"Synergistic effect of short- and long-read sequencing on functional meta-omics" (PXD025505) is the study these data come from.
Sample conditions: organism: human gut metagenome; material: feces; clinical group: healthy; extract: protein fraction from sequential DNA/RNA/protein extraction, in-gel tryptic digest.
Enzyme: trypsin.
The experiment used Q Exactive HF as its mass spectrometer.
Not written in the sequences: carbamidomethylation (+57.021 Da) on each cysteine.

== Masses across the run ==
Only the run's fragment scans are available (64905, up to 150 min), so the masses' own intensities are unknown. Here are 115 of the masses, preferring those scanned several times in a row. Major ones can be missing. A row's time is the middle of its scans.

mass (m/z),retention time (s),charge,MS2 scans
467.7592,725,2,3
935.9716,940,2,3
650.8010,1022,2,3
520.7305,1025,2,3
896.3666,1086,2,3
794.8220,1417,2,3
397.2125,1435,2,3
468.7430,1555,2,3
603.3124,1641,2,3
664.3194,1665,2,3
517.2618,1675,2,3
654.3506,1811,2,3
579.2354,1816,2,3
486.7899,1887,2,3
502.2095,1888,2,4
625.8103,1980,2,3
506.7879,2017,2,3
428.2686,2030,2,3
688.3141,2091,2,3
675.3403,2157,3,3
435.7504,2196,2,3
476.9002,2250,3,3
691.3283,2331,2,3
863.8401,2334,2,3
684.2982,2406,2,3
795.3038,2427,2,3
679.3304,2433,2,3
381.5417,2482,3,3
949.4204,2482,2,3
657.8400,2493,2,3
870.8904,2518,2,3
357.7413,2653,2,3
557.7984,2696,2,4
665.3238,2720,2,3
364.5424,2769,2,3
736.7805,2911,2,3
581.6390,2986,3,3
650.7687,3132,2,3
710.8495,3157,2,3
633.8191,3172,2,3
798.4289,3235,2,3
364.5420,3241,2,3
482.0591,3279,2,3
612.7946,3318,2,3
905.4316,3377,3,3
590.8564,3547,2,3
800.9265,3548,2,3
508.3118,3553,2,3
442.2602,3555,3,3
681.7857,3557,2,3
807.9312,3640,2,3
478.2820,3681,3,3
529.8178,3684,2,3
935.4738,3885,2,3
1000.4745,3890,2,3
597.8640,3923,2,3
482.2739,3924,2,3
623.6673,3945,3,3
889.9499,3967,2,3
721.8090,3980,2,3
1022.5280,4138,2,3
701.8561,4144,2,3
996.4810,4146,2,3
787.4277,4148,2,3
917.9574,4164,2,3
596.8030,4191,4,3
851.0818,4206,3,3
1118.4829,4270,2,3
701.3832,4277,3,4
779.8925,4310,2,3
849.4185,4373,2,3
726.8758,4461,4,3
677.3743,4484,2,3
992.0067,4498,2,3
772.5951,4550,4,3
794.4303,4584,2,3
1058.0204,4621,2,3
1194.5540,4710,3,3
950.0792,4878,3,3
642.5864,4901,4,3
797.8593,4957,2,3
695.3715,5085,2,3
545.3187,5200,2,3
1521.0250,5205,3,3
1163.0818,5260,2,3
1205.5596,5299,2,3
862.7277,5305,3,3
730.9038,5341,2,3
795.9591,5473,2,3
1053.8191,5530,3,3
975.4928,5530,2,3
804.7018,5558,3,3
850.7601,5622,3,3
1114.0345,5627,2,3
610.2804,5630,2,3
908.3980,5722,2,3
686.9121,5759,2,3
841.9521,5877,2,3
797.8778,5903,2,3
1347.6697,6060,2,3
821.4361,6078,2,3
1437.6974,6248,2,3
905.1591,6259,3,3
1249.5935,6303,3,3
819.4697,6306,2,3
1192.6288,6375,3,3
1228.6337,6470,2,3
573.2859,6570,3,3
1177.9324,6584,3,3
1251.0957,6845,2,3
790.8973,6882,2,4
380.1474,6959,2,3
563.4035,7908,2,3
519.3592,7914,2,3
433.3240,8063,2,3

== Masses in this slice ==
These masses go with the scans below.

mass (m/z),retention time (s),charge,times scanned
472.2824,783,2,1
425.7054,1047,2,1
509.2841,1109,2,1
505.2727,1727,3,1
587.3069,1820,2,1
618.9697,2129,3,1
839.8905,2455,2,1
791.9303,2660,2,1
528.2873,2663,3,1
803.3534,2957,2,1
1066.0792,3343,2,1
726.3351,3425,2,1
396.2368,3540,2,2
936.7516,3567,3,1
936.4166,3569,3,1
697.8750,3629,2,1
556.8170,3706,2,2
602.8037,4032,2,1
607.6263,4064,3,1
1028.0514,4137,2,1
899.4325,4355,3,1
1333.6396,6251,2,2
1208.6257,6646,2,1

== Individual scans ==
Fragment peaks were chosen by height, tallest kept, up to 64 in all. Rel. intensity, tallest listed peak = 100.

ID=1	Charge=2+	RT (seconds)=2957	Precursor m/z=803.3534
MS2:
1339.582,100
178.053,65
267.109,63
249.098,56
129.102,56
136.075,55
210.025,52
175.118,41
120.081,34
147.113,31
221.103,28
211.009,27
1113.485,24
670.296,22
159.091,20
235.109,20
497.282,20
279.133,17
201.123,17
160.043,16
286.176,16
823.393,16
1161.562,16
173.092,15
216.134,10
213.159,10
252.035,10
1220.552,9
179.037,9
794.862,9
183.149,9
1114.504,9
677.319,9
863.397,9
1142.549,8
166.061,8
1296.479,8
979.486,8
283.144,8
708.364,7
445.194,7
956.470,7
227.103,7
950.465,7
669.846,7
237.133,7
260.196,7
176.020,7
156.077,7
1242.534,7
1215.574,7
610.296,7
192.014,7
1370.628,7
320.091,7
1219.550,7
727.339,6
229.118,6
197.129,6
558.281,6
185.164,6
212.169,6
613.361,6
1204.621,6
Marked peaks: 175.118: y(1), 677.319: y(5), 863.397: y(6), 1113.485: y(8), 1242.534: y(9), 1339.582: y(10), 670.296: y(10)²⁺, 267.109: b(2), 249.098: b(2)-H2O, 120.081: Imm-F, 136.075: Imm-Y, 159.091: Imm-W
Top candidate: EHPESYWSFMHR (90%)

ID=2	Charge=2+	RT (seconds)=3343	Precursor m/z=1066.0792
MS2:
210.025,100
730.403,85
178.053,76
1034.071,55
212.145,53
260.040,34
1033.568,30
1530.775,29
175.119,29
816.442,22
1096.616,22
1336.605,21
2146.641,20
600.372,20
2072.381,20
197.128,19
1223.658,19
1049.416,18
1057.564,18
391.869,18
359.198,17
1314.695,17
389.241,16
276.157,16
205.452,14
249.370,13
Marked peaks: 276.157: y(2), 389.241: y(3), 730.403: y(7), 1096.616: y(11), 1314.695: y(13), 1530.775: y(15), 600.372: b(6), 816.442: b(8), 1223.658: b(13)-CH4SO, 1033.568: precursor-CH4SO²⁺, 1034.071: precursor-CH4SO²⁺ M+1
Top candidate: KITGTVTDAM(+15.99)GPVIGANVLEK as its M+1 isotope (90%)

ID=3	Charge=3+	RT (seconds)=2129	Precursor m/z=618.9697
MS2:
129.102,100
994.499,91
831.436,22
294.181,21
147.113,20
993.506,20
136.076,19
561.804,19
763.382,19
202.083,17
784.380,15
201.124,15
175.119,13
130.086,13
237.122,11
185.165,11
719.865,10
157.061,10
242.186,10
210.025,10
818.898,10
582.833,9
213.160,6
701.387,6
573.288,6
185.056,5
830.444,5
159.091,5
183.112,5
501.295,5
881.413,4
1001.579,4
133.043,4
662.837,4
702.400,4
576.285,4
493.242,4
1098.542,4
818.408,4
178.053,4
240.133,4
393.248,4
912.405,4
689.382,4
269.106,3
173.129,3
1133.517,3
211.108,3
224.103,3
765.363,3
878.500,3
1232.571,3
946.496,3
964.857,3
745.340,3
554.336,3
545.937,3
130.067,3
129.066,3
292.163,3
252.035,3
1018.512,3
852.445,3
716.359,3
Marked peaks: 147.113: y(1), 294.181: y(2), 393.248: y(3), 1001.579: y(8), 501.295: y(8)²⁺, 582.833: y(9)²⁺, 662.837: y(10)²⁺, 719.865: y(11)²⁺, 763.382: y(12)²⁺, 202.083: b(2), 129.102: y(1)-H2O, 130.086: y(1)-NH3, 818.408: y(13)-H2O²⁺, 818.898: y(13)-NH3²⁺, 185.056: b(2)-NH3, 133.043: Imm-C(cam), 136.076: Imm-Y
Top candidate: SNQSNCYNQRPIVFK (99%)

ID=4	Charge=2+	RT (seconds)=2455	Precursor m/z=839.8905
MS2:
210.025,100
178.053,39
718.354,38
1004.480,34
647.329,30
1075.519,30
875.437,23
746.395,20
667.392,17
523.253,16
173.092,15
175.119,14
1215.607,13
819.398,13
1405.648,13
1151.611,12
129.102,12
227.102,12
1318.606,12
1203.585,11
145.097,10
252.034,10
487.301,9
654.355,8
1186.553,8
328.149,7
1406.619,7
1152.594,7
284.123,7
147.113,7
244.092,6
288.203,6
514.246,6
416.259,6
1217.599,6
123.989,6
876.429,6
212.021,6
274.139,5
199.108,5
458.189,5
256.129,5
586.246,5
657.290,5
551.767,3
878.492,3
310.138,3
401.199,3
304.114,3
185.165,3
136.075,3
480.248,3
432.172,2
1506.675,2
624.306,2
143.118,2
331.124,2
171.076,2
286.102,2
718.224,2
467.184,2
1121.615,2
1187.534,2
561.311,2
Marked peaks: 175.119: y(1), 288.203: y(2), 416.259: y(3), 487.301: y(4), 647.329: y(5), 746.395: y(6), 875.437: y(7), 1004.480: y(8), 1075.519: y(9), 1203.585: y(10), 1318.606: y(11), 1405.648: y(12), 1506.675: y(13), 173.092: b(2), 274.139: b(3), 1186.553: y(10)-NH3, 256.129: b(3)-H2O, 458.189: b(5)-H2O, 586.246: b(6)-H2O, 657.290: b(7)-H2O, 145.097: a(2), 286.102: internal-TSD-H2O, 304.114: internal-TSD, 331.124: internal-SDQ, 432.172: internal-TSDQ
Top candidate: TATSDQAEEVCAQIR (99%)

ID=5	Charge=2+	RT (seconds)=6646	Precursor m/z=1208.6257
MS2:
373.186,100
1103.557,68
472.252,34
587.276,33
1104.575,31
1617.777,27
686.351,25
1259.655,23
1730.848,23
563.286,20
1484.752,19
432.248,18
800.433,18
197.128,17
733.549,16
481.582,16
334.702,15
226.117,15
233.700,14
Marked peaks: 432.248: y(4), 563.286: y(5), 1103.557: y(10), 1259.655: y(12), 1617.777: y(15), 1730.848: y(16), 587.276: b(5), 686.351: b(6), 1484.752: y(14)-H2O, 373.186: internal-PFQ, 472.252: internal-PFQV
Top candidate: VDPFQVLDQN(+0.98)GVGQLIEMAVDK (85%)

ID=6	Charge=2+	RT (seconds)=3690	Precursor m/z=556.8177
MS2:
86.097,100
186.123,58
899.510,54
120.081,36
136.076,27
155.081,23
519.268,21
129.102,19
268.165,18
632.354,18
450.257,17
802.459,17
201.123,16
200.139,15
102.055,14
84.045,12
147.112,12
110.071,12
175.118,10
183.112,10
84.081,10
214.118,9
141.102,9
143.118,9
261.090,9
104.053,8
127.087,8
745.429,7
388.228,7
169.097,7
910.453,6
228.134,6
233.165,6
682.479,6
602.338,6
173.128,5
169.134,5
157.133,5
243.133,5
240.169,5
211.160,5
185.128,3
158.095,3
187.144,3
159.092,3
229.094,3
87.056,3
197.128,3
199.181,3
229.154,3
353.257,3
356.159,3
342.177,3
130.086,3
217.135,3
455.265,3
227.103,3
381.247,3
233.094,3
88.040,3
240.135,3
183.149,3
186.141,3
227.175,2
Marked peaks: 175.118: y(1), 388.228: y(4), 519.268: y(5), 632.354: y(6), 745.429: y(7), 802.459: y(8), 899.510: y(9), 450.257: y(9)²⁺, 214.118: b(2), 158.095: y(1)-NH3, 87.056: a(1), 186.123: a(2), 127.087: internal-PG-CO, 155.081: internal-PG, 169.134: internal-VP-CO, 197.128: internal-VP, 199.181: internal-LL-CO, 227.175: internal-LL, 268.165: internal-PGL, 381.247: internal-PGLL, 86.097: Imm-L/I, 104.053: Imm-M
Top candidate: NVPGLLMAAAR (99%)

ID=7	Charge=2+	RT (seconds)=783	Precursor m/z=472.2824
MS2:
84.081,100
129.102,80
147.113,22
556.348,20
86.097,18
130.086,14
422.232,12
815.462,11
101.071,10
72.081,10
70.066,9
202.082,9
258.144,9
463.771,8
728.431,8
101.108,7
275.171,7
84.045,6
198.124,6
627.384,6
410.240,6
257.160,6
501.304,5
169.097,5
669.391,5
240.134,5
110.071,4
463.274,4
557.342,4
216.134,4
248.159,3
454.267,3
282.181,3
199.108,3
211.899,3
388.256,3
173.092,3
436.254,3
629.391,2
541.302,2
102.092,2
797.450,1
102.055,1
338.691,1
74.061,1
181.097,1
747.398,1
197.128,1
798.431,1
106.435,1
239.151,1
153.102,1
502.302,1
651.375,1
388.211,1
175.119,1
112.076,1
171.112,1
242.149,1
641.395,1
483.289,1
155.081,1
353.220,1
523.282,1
Marked peaks: 147.113: y(1), 275.171: y(2), 388.256: y(3), 556.348: y(5), 627.384: y(6), 728.431: y(7), 815.462: y(8), 216.134: b(2), 669.391: b(7), 797.450: b(8), 129.102: y(1)-H2O, 130.086: y(1)-NH3, 257.160: y(2)-H2O, 258.144: y(2)-NH3, 798.431: y(8)-NH3, 198.124: b(2)-H2O, 199.108: b(2)-NH3, 651.375: b(7)-H2O, 101.108: a(1), 641.395: a(7), 463.274: precursor-H2O²⁺, 463.771: precursor-NH3²⁺, 240.134: internal-APA, 282.181: internal-PAL, 353.220: internal-APAL, 410.240: internal-PALQ, 70.066: Imm-P, 74.061: Imm-T, 84.045: Imm-Q-NH3, 84.081: Imm-K-NH3, 86.097: Imm-L/I, 101.071: Imm-Q
Top candidate: KSTAPALQK (99%)

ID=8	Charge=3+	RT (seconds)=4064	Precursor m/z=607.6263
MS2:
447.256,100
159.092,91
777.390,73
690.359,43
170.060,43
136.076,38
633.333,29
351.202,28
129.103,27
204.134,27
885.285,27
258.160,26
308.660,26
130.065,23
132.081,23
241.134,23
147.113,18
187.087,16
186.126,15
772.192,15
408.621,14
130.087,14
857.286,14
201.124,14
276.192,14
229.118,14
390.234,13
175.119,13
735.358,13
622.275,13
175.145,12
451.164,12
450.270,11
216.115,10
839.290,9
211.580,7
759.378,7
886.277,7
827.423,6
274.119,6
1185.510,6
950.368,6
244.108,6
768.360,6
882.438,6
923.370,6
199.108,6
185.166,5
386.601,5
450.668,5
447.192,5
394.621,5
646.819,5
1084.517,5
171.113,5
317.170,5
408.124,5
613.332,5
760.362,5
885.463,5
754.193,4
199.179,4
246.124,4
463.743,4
Marked peaks: 147.113: y(1), 204.134: y(2), 351.202: y(3), 450.270: y(4), 613.332: y(5), 1084.517: y(9), 646.819: y(11)²⁺, 768.360: y(14)²⁺, 129.103: y(1)-H2O, 130.087: y(1)-NH3, 258.160: a(2), 136.076: Imm-Y, 159.092: Imm-W
Top candidate: WVGADHADDIQYVFGK (99%)

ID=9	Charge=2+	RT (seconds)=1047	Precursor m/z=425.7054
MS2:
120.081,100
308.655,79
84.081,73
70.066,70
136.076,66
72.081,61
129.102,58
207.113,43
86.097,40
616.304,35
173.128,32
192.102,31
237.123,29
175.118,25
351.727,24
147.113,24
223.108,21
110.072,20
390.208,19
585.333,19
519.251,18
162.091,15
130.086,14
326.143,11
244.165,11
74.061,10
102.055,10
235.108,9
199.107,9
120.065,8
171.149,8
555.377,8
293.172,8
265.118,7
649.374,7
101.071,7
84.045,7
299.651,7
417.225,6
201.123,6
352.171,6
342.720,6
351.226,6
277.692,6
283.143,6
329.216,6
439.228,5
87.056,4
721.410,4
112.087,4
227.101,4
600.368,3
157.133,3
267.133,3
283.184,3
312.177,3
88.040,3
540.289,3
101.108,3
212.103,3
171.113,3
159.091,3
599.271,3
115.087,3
Marked peaks: 175.118: y(1), 390.208: y(3), 519.251: y(4), 616.304: y(5), 308.655: y(5)²⁺, 352.171: y(6)²⁺, 235.108: b(2), 599.271: y(5)-NH3, 299.651: y(5)-H2O²⁺, 207.113: a(2), 70.066: Imm-P, 74.061: Imm-T, 84.045: Imm-E-H2O, 87.056: Imm-N, 102.055: Imm-E, 112.087: Imm-R-NH3, 120.081: Imm-F
Top candidate: FSPENTR (80%)

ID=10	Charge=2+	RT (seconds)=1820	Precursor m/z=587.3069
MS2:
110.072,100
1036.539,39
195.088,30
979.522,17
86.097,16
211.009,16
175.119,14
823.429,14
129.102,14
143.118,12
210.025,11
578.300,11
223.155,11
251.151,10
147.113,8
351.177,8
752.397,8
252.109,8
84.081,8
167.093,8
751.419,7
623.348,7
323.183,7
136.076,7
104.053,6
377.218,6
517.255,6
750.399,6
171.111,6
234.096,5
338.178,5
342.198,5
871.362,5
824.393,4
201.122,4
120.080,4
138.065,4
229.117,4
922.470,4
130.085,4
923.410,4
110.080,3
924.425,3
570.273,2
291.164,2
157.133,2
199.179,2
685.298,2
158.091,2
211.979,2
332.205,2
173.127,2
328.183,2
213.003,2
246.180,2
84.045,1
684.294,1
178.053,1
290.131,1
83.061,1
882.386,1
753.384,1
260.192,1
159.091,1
Marked peaks: 175.119: y(1), 623.348: y(5), 752.397: y(6), 823.429: y(7), 979.522: y(9), 1036.539: y(10), 195.088: b(2), 252.109: b(3), 351.177: b(4), 158.091: y(1)-NH3, 234.096: b(3)-H2O, 167.093: a(2), 323.183: a(4), 578.300: precursor-H2O²⁺, 143.118: internal-VA-CO, 171.111: internal-VA, 173.127: internal-TV-CO, 201.122: internal-TV, 84.045: Imm-E-H2O, 110.072: Imm-H, 120.080: Imm-F
Top candidate: HGGVAETFTVR (99%)

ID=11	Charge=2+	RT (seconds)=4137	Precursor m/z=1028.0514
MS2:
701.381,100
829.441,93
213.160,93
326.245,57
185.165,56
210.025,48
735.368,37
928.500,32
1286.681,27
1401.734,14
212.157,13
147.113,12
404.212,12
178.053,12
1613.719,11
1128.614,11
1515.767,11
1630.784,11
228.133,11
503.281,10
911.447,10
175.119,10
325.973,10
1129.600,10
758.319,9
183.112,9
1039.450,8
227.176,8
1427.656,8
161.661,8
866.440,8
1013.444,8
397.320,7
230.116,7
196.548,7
Marked peaks: 147.113: y(1), 404.212: y(4), 503.281: y(5), 701.381: y(7), 829.441: y(9), 928.500: y(10), 1128.614: y(12), 1286.681: y(14), 1401.734: y(15), 1515.767: y(16), 1630.784: y(17), 213.160: b(2), 326.245: b(3), 185.165: a(2), 227.176: internal-LL, 228.133: internal-VGA
Top candidate: VLLVDNN(+0.98)GTVTVGAPTVEGAK (95%)

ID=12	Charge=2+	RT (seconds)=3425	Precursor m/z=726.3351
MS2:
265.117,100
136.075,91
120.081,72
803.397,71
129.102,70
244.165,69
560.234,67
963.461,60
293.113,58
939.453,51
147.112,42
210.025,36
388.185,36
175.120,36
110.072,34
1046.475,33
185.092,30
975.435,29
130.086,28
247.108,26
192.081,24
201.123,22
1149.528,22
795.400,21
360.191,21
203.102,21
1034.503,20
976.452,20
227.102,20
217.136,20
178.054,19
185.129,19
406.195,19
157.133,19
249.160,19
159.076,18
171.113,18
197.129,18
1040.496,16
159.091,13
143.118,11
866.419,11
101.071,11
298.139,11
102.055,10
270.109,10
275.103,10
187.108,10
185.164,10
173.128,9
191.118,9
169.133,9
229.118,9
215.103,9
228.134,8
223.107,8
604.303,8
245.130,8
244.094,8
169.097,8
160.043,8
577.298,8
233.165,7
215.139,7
Marked peaks: 147.112: y(1), 244.165: y(2), 577.298: y(5), 803.397: y(7), 975.435: y(9), 1046.475: y(10), 293.113: b(2), 406.195: b(3), 129.102: y(1)-H2O, 130.086: y(1)-NH3, 275.103: b(2)-H2O, 388.185: b(3)-H2O, 102.055: a(1), 265.117: a(2), 157.133: internal-LA-CO, 185.129: internal-LA, 227.102: internal-PE, 244.094: internal-AGD, 270.109: internal-GDP, 298.139: internal-PEA, 560.234: internal-PEAFD, 120.081: Imm-F, 136.075: Imm-Y
Top candidate: EYLAGDPEAFDPK (99%)

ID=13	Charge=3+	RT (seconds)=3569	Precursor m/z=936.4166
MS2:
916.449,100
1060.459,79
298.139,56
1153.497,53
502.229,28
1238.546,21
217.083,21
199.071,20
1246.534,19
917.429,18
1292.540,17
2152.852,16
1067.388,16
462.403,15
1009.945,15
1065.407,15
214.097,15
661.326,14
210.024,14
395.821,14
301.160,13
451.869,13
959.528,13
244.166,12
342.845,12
Marked peaks: 661.326: y(5), 916.449: y(8), 1009.945: y(17)²⁺, 1060.459: y(18)²⁺, 1153.497: y(19)²⁺, 1246.534: y(20)²⁺, 217.083: b(2), 502.229: b(4), 199.071: b(2)-H2O, 298.139: b(3)-H2O
Top candidate: DTVWWTSDEYKNDNHPASQEAWK (90%)

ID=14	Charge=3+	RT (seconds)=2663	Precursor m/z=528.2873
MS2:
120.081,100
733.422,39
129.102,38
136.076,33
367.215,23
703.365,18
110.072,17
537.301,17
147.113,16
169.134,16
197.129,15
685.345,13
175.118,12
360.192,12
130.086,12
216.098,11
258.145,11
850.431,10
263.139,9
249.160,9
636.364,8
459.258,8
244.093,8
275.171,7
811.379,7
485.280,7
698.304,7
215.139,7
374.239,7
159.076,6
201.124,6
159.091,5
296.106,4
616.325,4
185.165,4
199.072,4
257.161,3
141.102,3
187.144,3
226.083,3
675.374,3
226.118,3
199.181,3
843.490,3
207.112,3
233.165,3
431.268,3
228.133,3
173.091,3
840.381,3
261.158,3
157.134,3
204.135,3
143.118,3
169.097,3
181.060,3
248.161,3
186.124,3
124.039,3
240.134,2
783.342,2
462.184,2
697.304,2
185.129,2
Marked peaks: 147.113: y(1), 275.171: y(2), 374.239: y(3), 537.301: y(4), 636.364: y(5), 733.422: y(6), 367.215: y(6)²⁺, 616.325: b(6), 703.365: b(7), 850.431: b(8), 129.102: y(1)-H2O, 130.086: y(1)-NH3, 257.161: y(2)-H2O, 258.145: y(2)-NH3, 685.345: b(7)-H2O, 159.076: internal-GT, 169.134: internal-PV-CO, 197.129: internal-PV, 201.124: internal-LS, 228.133: internal-VQ, 263.139: internal-VY, 360.192: internal-PVY, 459.258: internal-PVYV, 120.081: Imm-F, 136.076: Imm-Y
Top candidate: KLSGTESFPVYVQK (99%)

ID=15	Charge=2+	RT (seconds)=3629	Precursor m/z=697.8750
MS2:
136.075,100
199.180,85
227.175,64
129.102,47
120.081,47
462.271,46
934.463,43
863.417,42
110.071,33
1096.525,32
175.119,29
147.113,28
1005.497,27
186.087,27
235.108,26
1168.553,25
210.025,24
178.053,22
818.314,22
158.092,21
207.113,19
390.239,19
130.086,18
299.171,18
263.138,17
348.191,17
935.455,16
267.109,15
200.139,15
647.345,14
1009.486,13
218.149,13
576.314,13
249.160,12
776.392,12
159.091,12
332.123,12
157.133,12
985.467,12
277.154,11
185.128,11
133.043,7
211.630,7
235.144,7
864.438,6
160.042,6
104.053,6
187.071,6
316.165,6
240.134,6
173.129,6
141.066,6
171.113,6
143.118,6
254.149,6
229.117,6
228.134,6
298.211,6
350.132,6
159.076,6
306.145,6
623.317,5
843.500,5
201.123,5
Marked peaks: 147.113: y(1), 218.149: y(2), 462.271: y(4), 576.314: y(5), 647.345: y(6), 776.392: y(7), 863.417: y(8), 934.463: y(9), 1005.497: y(10), 1168.553: y(11), 227.175: b(2), 390.239: b(3), 129.102: y(1)-H2O, 130.086: y(1)-NH3, 200.139: y(2)-H2O, 201.123: y(2)-NH3, 348.191: y(3)-NH3, 199.180: a(2), 141.066: internal-AS-H2O, 158.092: internal-AN-CO, 159.076: internal-AS, 186.087: internal-AN, 207.113: internal-YA-CO, 235.108: internal-YA, 249.160: internal-LY-CO, 277.154: internal-LY, 306.145: internal-YAA, 316.165: internal-PFA, 120.081: Imm-F, 136.075: Imm-Y
Top candidate: ILYAASEANPFAK (90%)

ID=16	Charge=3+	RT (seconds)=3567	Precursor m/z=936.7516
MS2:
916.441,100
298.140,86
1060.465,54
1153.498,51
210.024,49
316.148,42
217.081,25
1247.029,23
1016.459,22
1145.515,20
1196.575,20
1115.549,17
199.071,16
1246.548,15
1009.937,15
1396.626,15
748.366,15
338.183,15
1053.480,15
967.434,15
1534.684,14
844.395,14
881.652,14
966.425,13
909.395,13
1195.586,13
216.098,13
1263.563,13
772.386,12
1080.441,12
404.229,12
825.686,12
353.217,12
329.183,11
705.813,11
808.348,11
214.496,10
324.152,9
Marked peaks: 404.229: y(3), 748.366: y(6), 916.441: y(8), 1396.626: y(12), 844.395: y(14)²⁺, 966.425: y(16)²⁺, 1009.937: y(17)²⁺, 1060.465: y(18)²⁺, 1153.498: y(19)²⁺, 1246.548: y(20)²⁺, 217.081: b(2), 316.148: b(3), 199.071: b(2)-H2O, 298.140: b(3)-H2O, 216.098: internal-SQ
Top candidate: DTVWWTSDEYKNDNHPASQEAWK as its M+1 isotope (99%)

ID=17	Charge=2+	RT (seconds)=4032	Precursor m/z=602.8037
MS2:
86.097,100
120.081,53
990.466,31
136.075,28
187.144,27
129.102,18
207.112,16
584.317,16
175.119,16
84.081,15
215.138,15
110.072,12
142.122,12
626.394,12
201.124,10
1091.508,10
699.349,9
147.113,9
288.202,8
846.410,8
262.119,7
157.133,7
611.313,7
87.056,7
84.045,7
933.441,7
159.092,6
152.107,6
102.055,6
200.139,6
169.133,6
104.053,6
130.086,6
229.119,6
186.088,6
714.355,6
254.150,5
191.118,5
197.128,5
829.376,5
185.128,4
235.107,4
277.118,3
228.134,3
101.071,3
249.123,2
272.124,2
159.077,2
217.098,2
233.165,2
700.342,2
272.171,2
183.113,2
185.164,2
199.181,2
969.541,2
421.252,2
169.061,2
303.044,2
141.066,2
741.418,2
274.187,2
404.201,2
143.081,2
Marked peaks: 175.119: y(1), 274.187: y(2), 421.252: y(3), 584.317: y(4), 699.349: y(5), 846.410: y(6), 933.441: y(7), 990.466: y(8), 1091.508: y(9), 215.138: b(2), 829.376: y(6)-NH3, 197.128: b(2)-H2O, 254.150: b(3)-H2O, 187.144: a(2), 141.066: internal-TG-H2O, 159.077: internal-TG, 207.112: internal-SF-CO, 217.098: internal-SF-H2O, 235.107: internal-SF, 86.097: Imm-L/I, 120.081: Imm-F, 136.075: Imm-Y
Top candidate: LTGSFDYFVR (99%)

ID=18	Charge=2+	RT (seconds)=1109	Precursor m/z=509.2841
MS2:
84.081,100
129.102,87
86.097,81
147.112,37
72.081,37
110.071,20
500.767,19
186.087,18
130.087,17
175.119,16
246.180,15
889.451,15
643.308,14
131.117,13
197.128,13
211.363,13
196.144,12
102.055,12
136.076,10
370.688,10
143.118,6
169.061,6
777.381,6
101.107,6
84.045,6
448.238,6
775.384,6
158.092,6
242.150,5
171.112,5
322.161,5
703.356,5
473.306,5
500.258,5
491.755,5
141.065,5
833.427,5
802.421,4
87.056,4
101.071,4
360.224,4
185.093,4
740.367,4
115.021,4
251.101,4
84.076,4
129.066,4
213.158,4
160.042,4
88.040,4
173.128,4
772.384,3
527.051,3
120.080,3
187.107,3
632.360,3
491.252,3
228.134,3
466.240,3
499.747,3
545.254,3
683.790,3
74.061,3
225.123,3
Marked peaks: 147.112: y(1), 246.180: y(2), 360.224: y(3), 473.306: y(4), 703.356: y(6), 802.421: y(7), 889.451: y(8), 545.254: b(5), 772.384: b(7), 129.102: y(1)-H2O, 130.087: y(1)-NH3, 101.107: a(1), 500.767: precursor-NH3²⁺, 72.081: Imm-V, 84.081: Imm-K-NH3, 86.097: Imm-L/I, 87.056: Imm-N, 88.040: Imm-D
Top candidate: KSVDDINVK (99%)

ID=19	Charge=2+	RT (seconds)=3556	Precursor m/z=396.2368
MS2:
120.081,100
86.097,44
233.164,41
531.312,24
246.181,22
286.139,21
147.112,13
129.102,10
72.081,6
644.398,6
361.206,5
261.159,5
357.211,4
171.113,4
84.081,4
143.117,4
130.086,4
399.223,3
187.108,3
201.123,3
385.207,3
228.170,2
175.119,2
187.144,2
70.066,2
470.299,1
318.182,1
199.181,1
Marked peaks: 147.112: y(1), 246.181: y(2), 361.206: y(3), 531.312: y(5), 644.398: y(6), 261.159: b(2), 318.182: b(3), 129.102: y(1)-H2O, 130.086: y(1)-NH3, 228.170: y(2)-H2O, 233.164: a(2), 143.117: internal-LG-CO, 171.113: internal-LG, 286.139: internal-GLD, 385.207: internal-GLDV, 399.223: internal-LGLD, 72.081: Imm-V, 84.081: Imm-K-NH3, 86.097: Imm-L/I, 120.081: Imm-F
Top candidate: FLGLDVK (99%)

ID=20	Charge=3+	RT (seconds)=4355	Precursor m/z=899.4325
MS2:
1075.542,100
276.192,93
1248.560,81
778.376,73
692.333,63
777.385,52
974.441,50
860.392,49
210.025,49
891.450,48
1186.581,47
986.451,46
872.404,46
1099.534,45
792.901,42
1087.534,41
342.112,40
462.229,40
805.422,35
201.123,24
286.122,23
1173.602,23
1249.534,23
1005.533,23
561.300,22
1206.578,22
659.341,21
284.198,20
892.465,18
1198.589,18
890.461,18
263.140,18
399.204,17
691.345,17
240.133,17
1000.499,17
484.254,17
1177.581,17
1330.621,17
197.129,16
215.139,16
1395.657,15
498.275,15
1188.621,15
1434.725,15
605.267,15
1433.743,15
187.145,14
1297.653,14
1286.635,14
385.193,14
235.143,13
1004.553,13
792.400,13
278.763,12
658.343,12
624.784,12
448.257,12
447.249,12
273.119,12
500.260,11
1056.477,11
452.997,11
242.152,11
Marked peaks: no ion series assigned
Top candidate: no reliable match

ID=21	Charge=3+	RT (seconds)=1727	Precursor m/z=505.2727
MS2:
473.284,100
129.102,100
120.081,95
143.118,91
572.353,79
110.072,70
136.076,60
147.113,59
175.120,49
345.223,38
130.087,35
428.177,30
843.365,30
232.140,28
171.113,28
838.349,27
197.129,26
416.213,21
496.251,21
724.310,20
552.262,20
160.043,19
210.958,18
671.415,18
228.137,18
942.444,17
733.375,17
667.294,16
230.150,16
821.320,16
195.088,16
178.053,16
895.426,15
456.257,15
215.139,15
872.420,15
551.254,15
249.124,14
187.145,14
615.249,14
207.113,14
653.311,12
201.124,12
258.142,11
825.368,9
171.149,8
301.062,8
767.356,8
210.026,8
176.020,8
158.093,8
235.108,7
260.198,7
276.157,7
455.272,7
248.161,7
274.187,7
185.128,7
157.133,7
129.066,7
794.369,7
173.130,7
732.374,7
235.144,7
Marked peaks: 175.120: y(1), 274.187: y(2), 345.223: y(3), 473.284: y(4), 572.353: y(5), 671.415: y(6), 230.150: b(2), 416.213: b(4), 942.444: b(10), 158.093: y(1)-NH3, 455.272: y(4)-H2O, 456.257: y(4)-NH3, 825.368: b(9)-H2O, 428.177: internal-PGTGD
Top candidate: TKGEPGTGDVVQAVR (99%)

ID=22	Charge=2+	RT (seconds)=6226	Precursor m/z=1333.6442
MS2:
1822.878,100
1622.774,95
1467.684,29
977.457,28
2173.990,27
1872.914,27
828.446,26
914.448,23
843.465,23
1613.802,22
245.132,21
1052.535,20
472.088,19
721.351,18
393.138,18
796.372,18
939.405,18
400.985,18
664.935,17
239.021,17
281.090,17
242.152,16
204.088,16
Marked peaks: 843.465: y(7), 1622.774: y(14), 1822.878: y(16)
Top candidate: MATPDPMVTVGVMCQGFPVEMIVR as its M+1 isotope (60%)

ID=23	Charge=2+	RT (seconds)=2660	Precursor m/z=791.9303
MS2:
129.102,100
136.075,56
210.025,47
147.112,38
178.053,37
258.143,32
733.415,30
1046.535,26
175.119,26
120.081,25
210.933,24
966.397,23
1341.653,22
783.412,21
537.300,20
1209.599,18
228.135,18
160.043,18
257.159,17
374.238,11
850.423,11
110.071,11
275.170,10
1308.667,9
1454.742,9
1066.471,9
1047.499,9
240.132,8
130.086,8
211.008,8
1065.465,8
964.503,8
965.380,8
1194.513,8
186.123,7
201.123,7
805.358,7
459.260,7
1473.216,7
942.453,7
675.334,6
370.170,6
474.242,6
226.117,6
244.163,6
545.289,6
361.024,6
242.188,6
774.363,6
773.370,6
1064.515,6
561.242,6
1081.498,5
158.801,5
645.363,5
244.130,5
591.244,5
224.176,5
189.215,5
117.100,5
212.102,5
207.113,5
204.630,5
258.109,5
Same neutral mass as scan 14, at another charge and at about the same time. Recurring here: scan 14's b(8), y(1), y(2), y(3), y(4) and y(6).
Marked peaks: 147.112: y(1), 275.170: y(2), 374.238: y(3), 537.300: y(4), 733.415: y(6), 1341.653: y(12), 1454.742: y(13), 242.188: b(2), 850.423: b(8), 474.242: b(9)²⁺, 1046.535: b(10), 1209.599: b(11), 1308.667: b(12), 129.102: y(1)-H2O, 130.086: y(1)-NH3, 257.159: y(2)-H2O, 258.143: y(2)-NH3, 224.176: b(2)-H2O, 783.412: precursor-NH3²⁺, 201.123: internal-LS, 228.135: internal-VQ, 459.260: internal-PVYV, 120.081: Imm-F, 136.075: Imm-Y
Top candidate: KLSGTESFPVYVQK (99%)

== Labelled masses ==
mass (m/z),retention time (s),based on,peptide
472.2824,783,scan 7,KSTAPALQK
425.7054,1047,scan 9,FSPENTR (uncertain)
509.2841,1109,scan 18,KSVDDINVK
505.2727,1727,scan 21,TKGEPGTGDVVQAVR
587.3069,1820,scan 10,HGGVAETFTVR
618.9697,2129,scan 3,SNQSNCYNQRPIVFK
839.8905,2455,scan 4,TATSDQAEEVCAQIR
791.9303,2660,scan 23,KLSGTESFPVYVQK
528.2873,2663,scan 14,KLSGTESFPVYVQK
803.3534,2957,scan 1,EHPESYWSFMHR
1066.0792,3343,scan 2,KITGTVTDAM(+15.99)GPVIGANVLEK as its M+1 isotope
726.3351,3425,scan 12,EYLAGDPEAFDPK
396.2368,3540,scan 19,FLGLDVK
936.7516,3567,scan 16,DTVWWTSDEYKNDNHPASQEAWK as its M+1 isotope
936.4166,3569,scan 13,DTVWWTSDEYKNDNHPASQEAWK
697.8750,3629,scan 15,ILYAASEANPFAK
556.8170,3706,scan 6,NVPGLLMAAAR
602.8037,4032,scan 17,LTGSFDYFVR
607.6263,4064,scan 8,WVGADHADDIQYVFGK
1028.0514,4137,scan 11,VLLVDNN(+0.98)GTVTVGAPTVEGAK
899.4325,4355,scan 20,unlabelled
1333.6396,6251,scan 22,MATPDPMVTVGVMCQGFPVEMIVR as its M+1 isotope (uncertain)
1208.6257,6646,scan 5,VDPFQVLDQN(+0.98)GVGQLIEMAVDK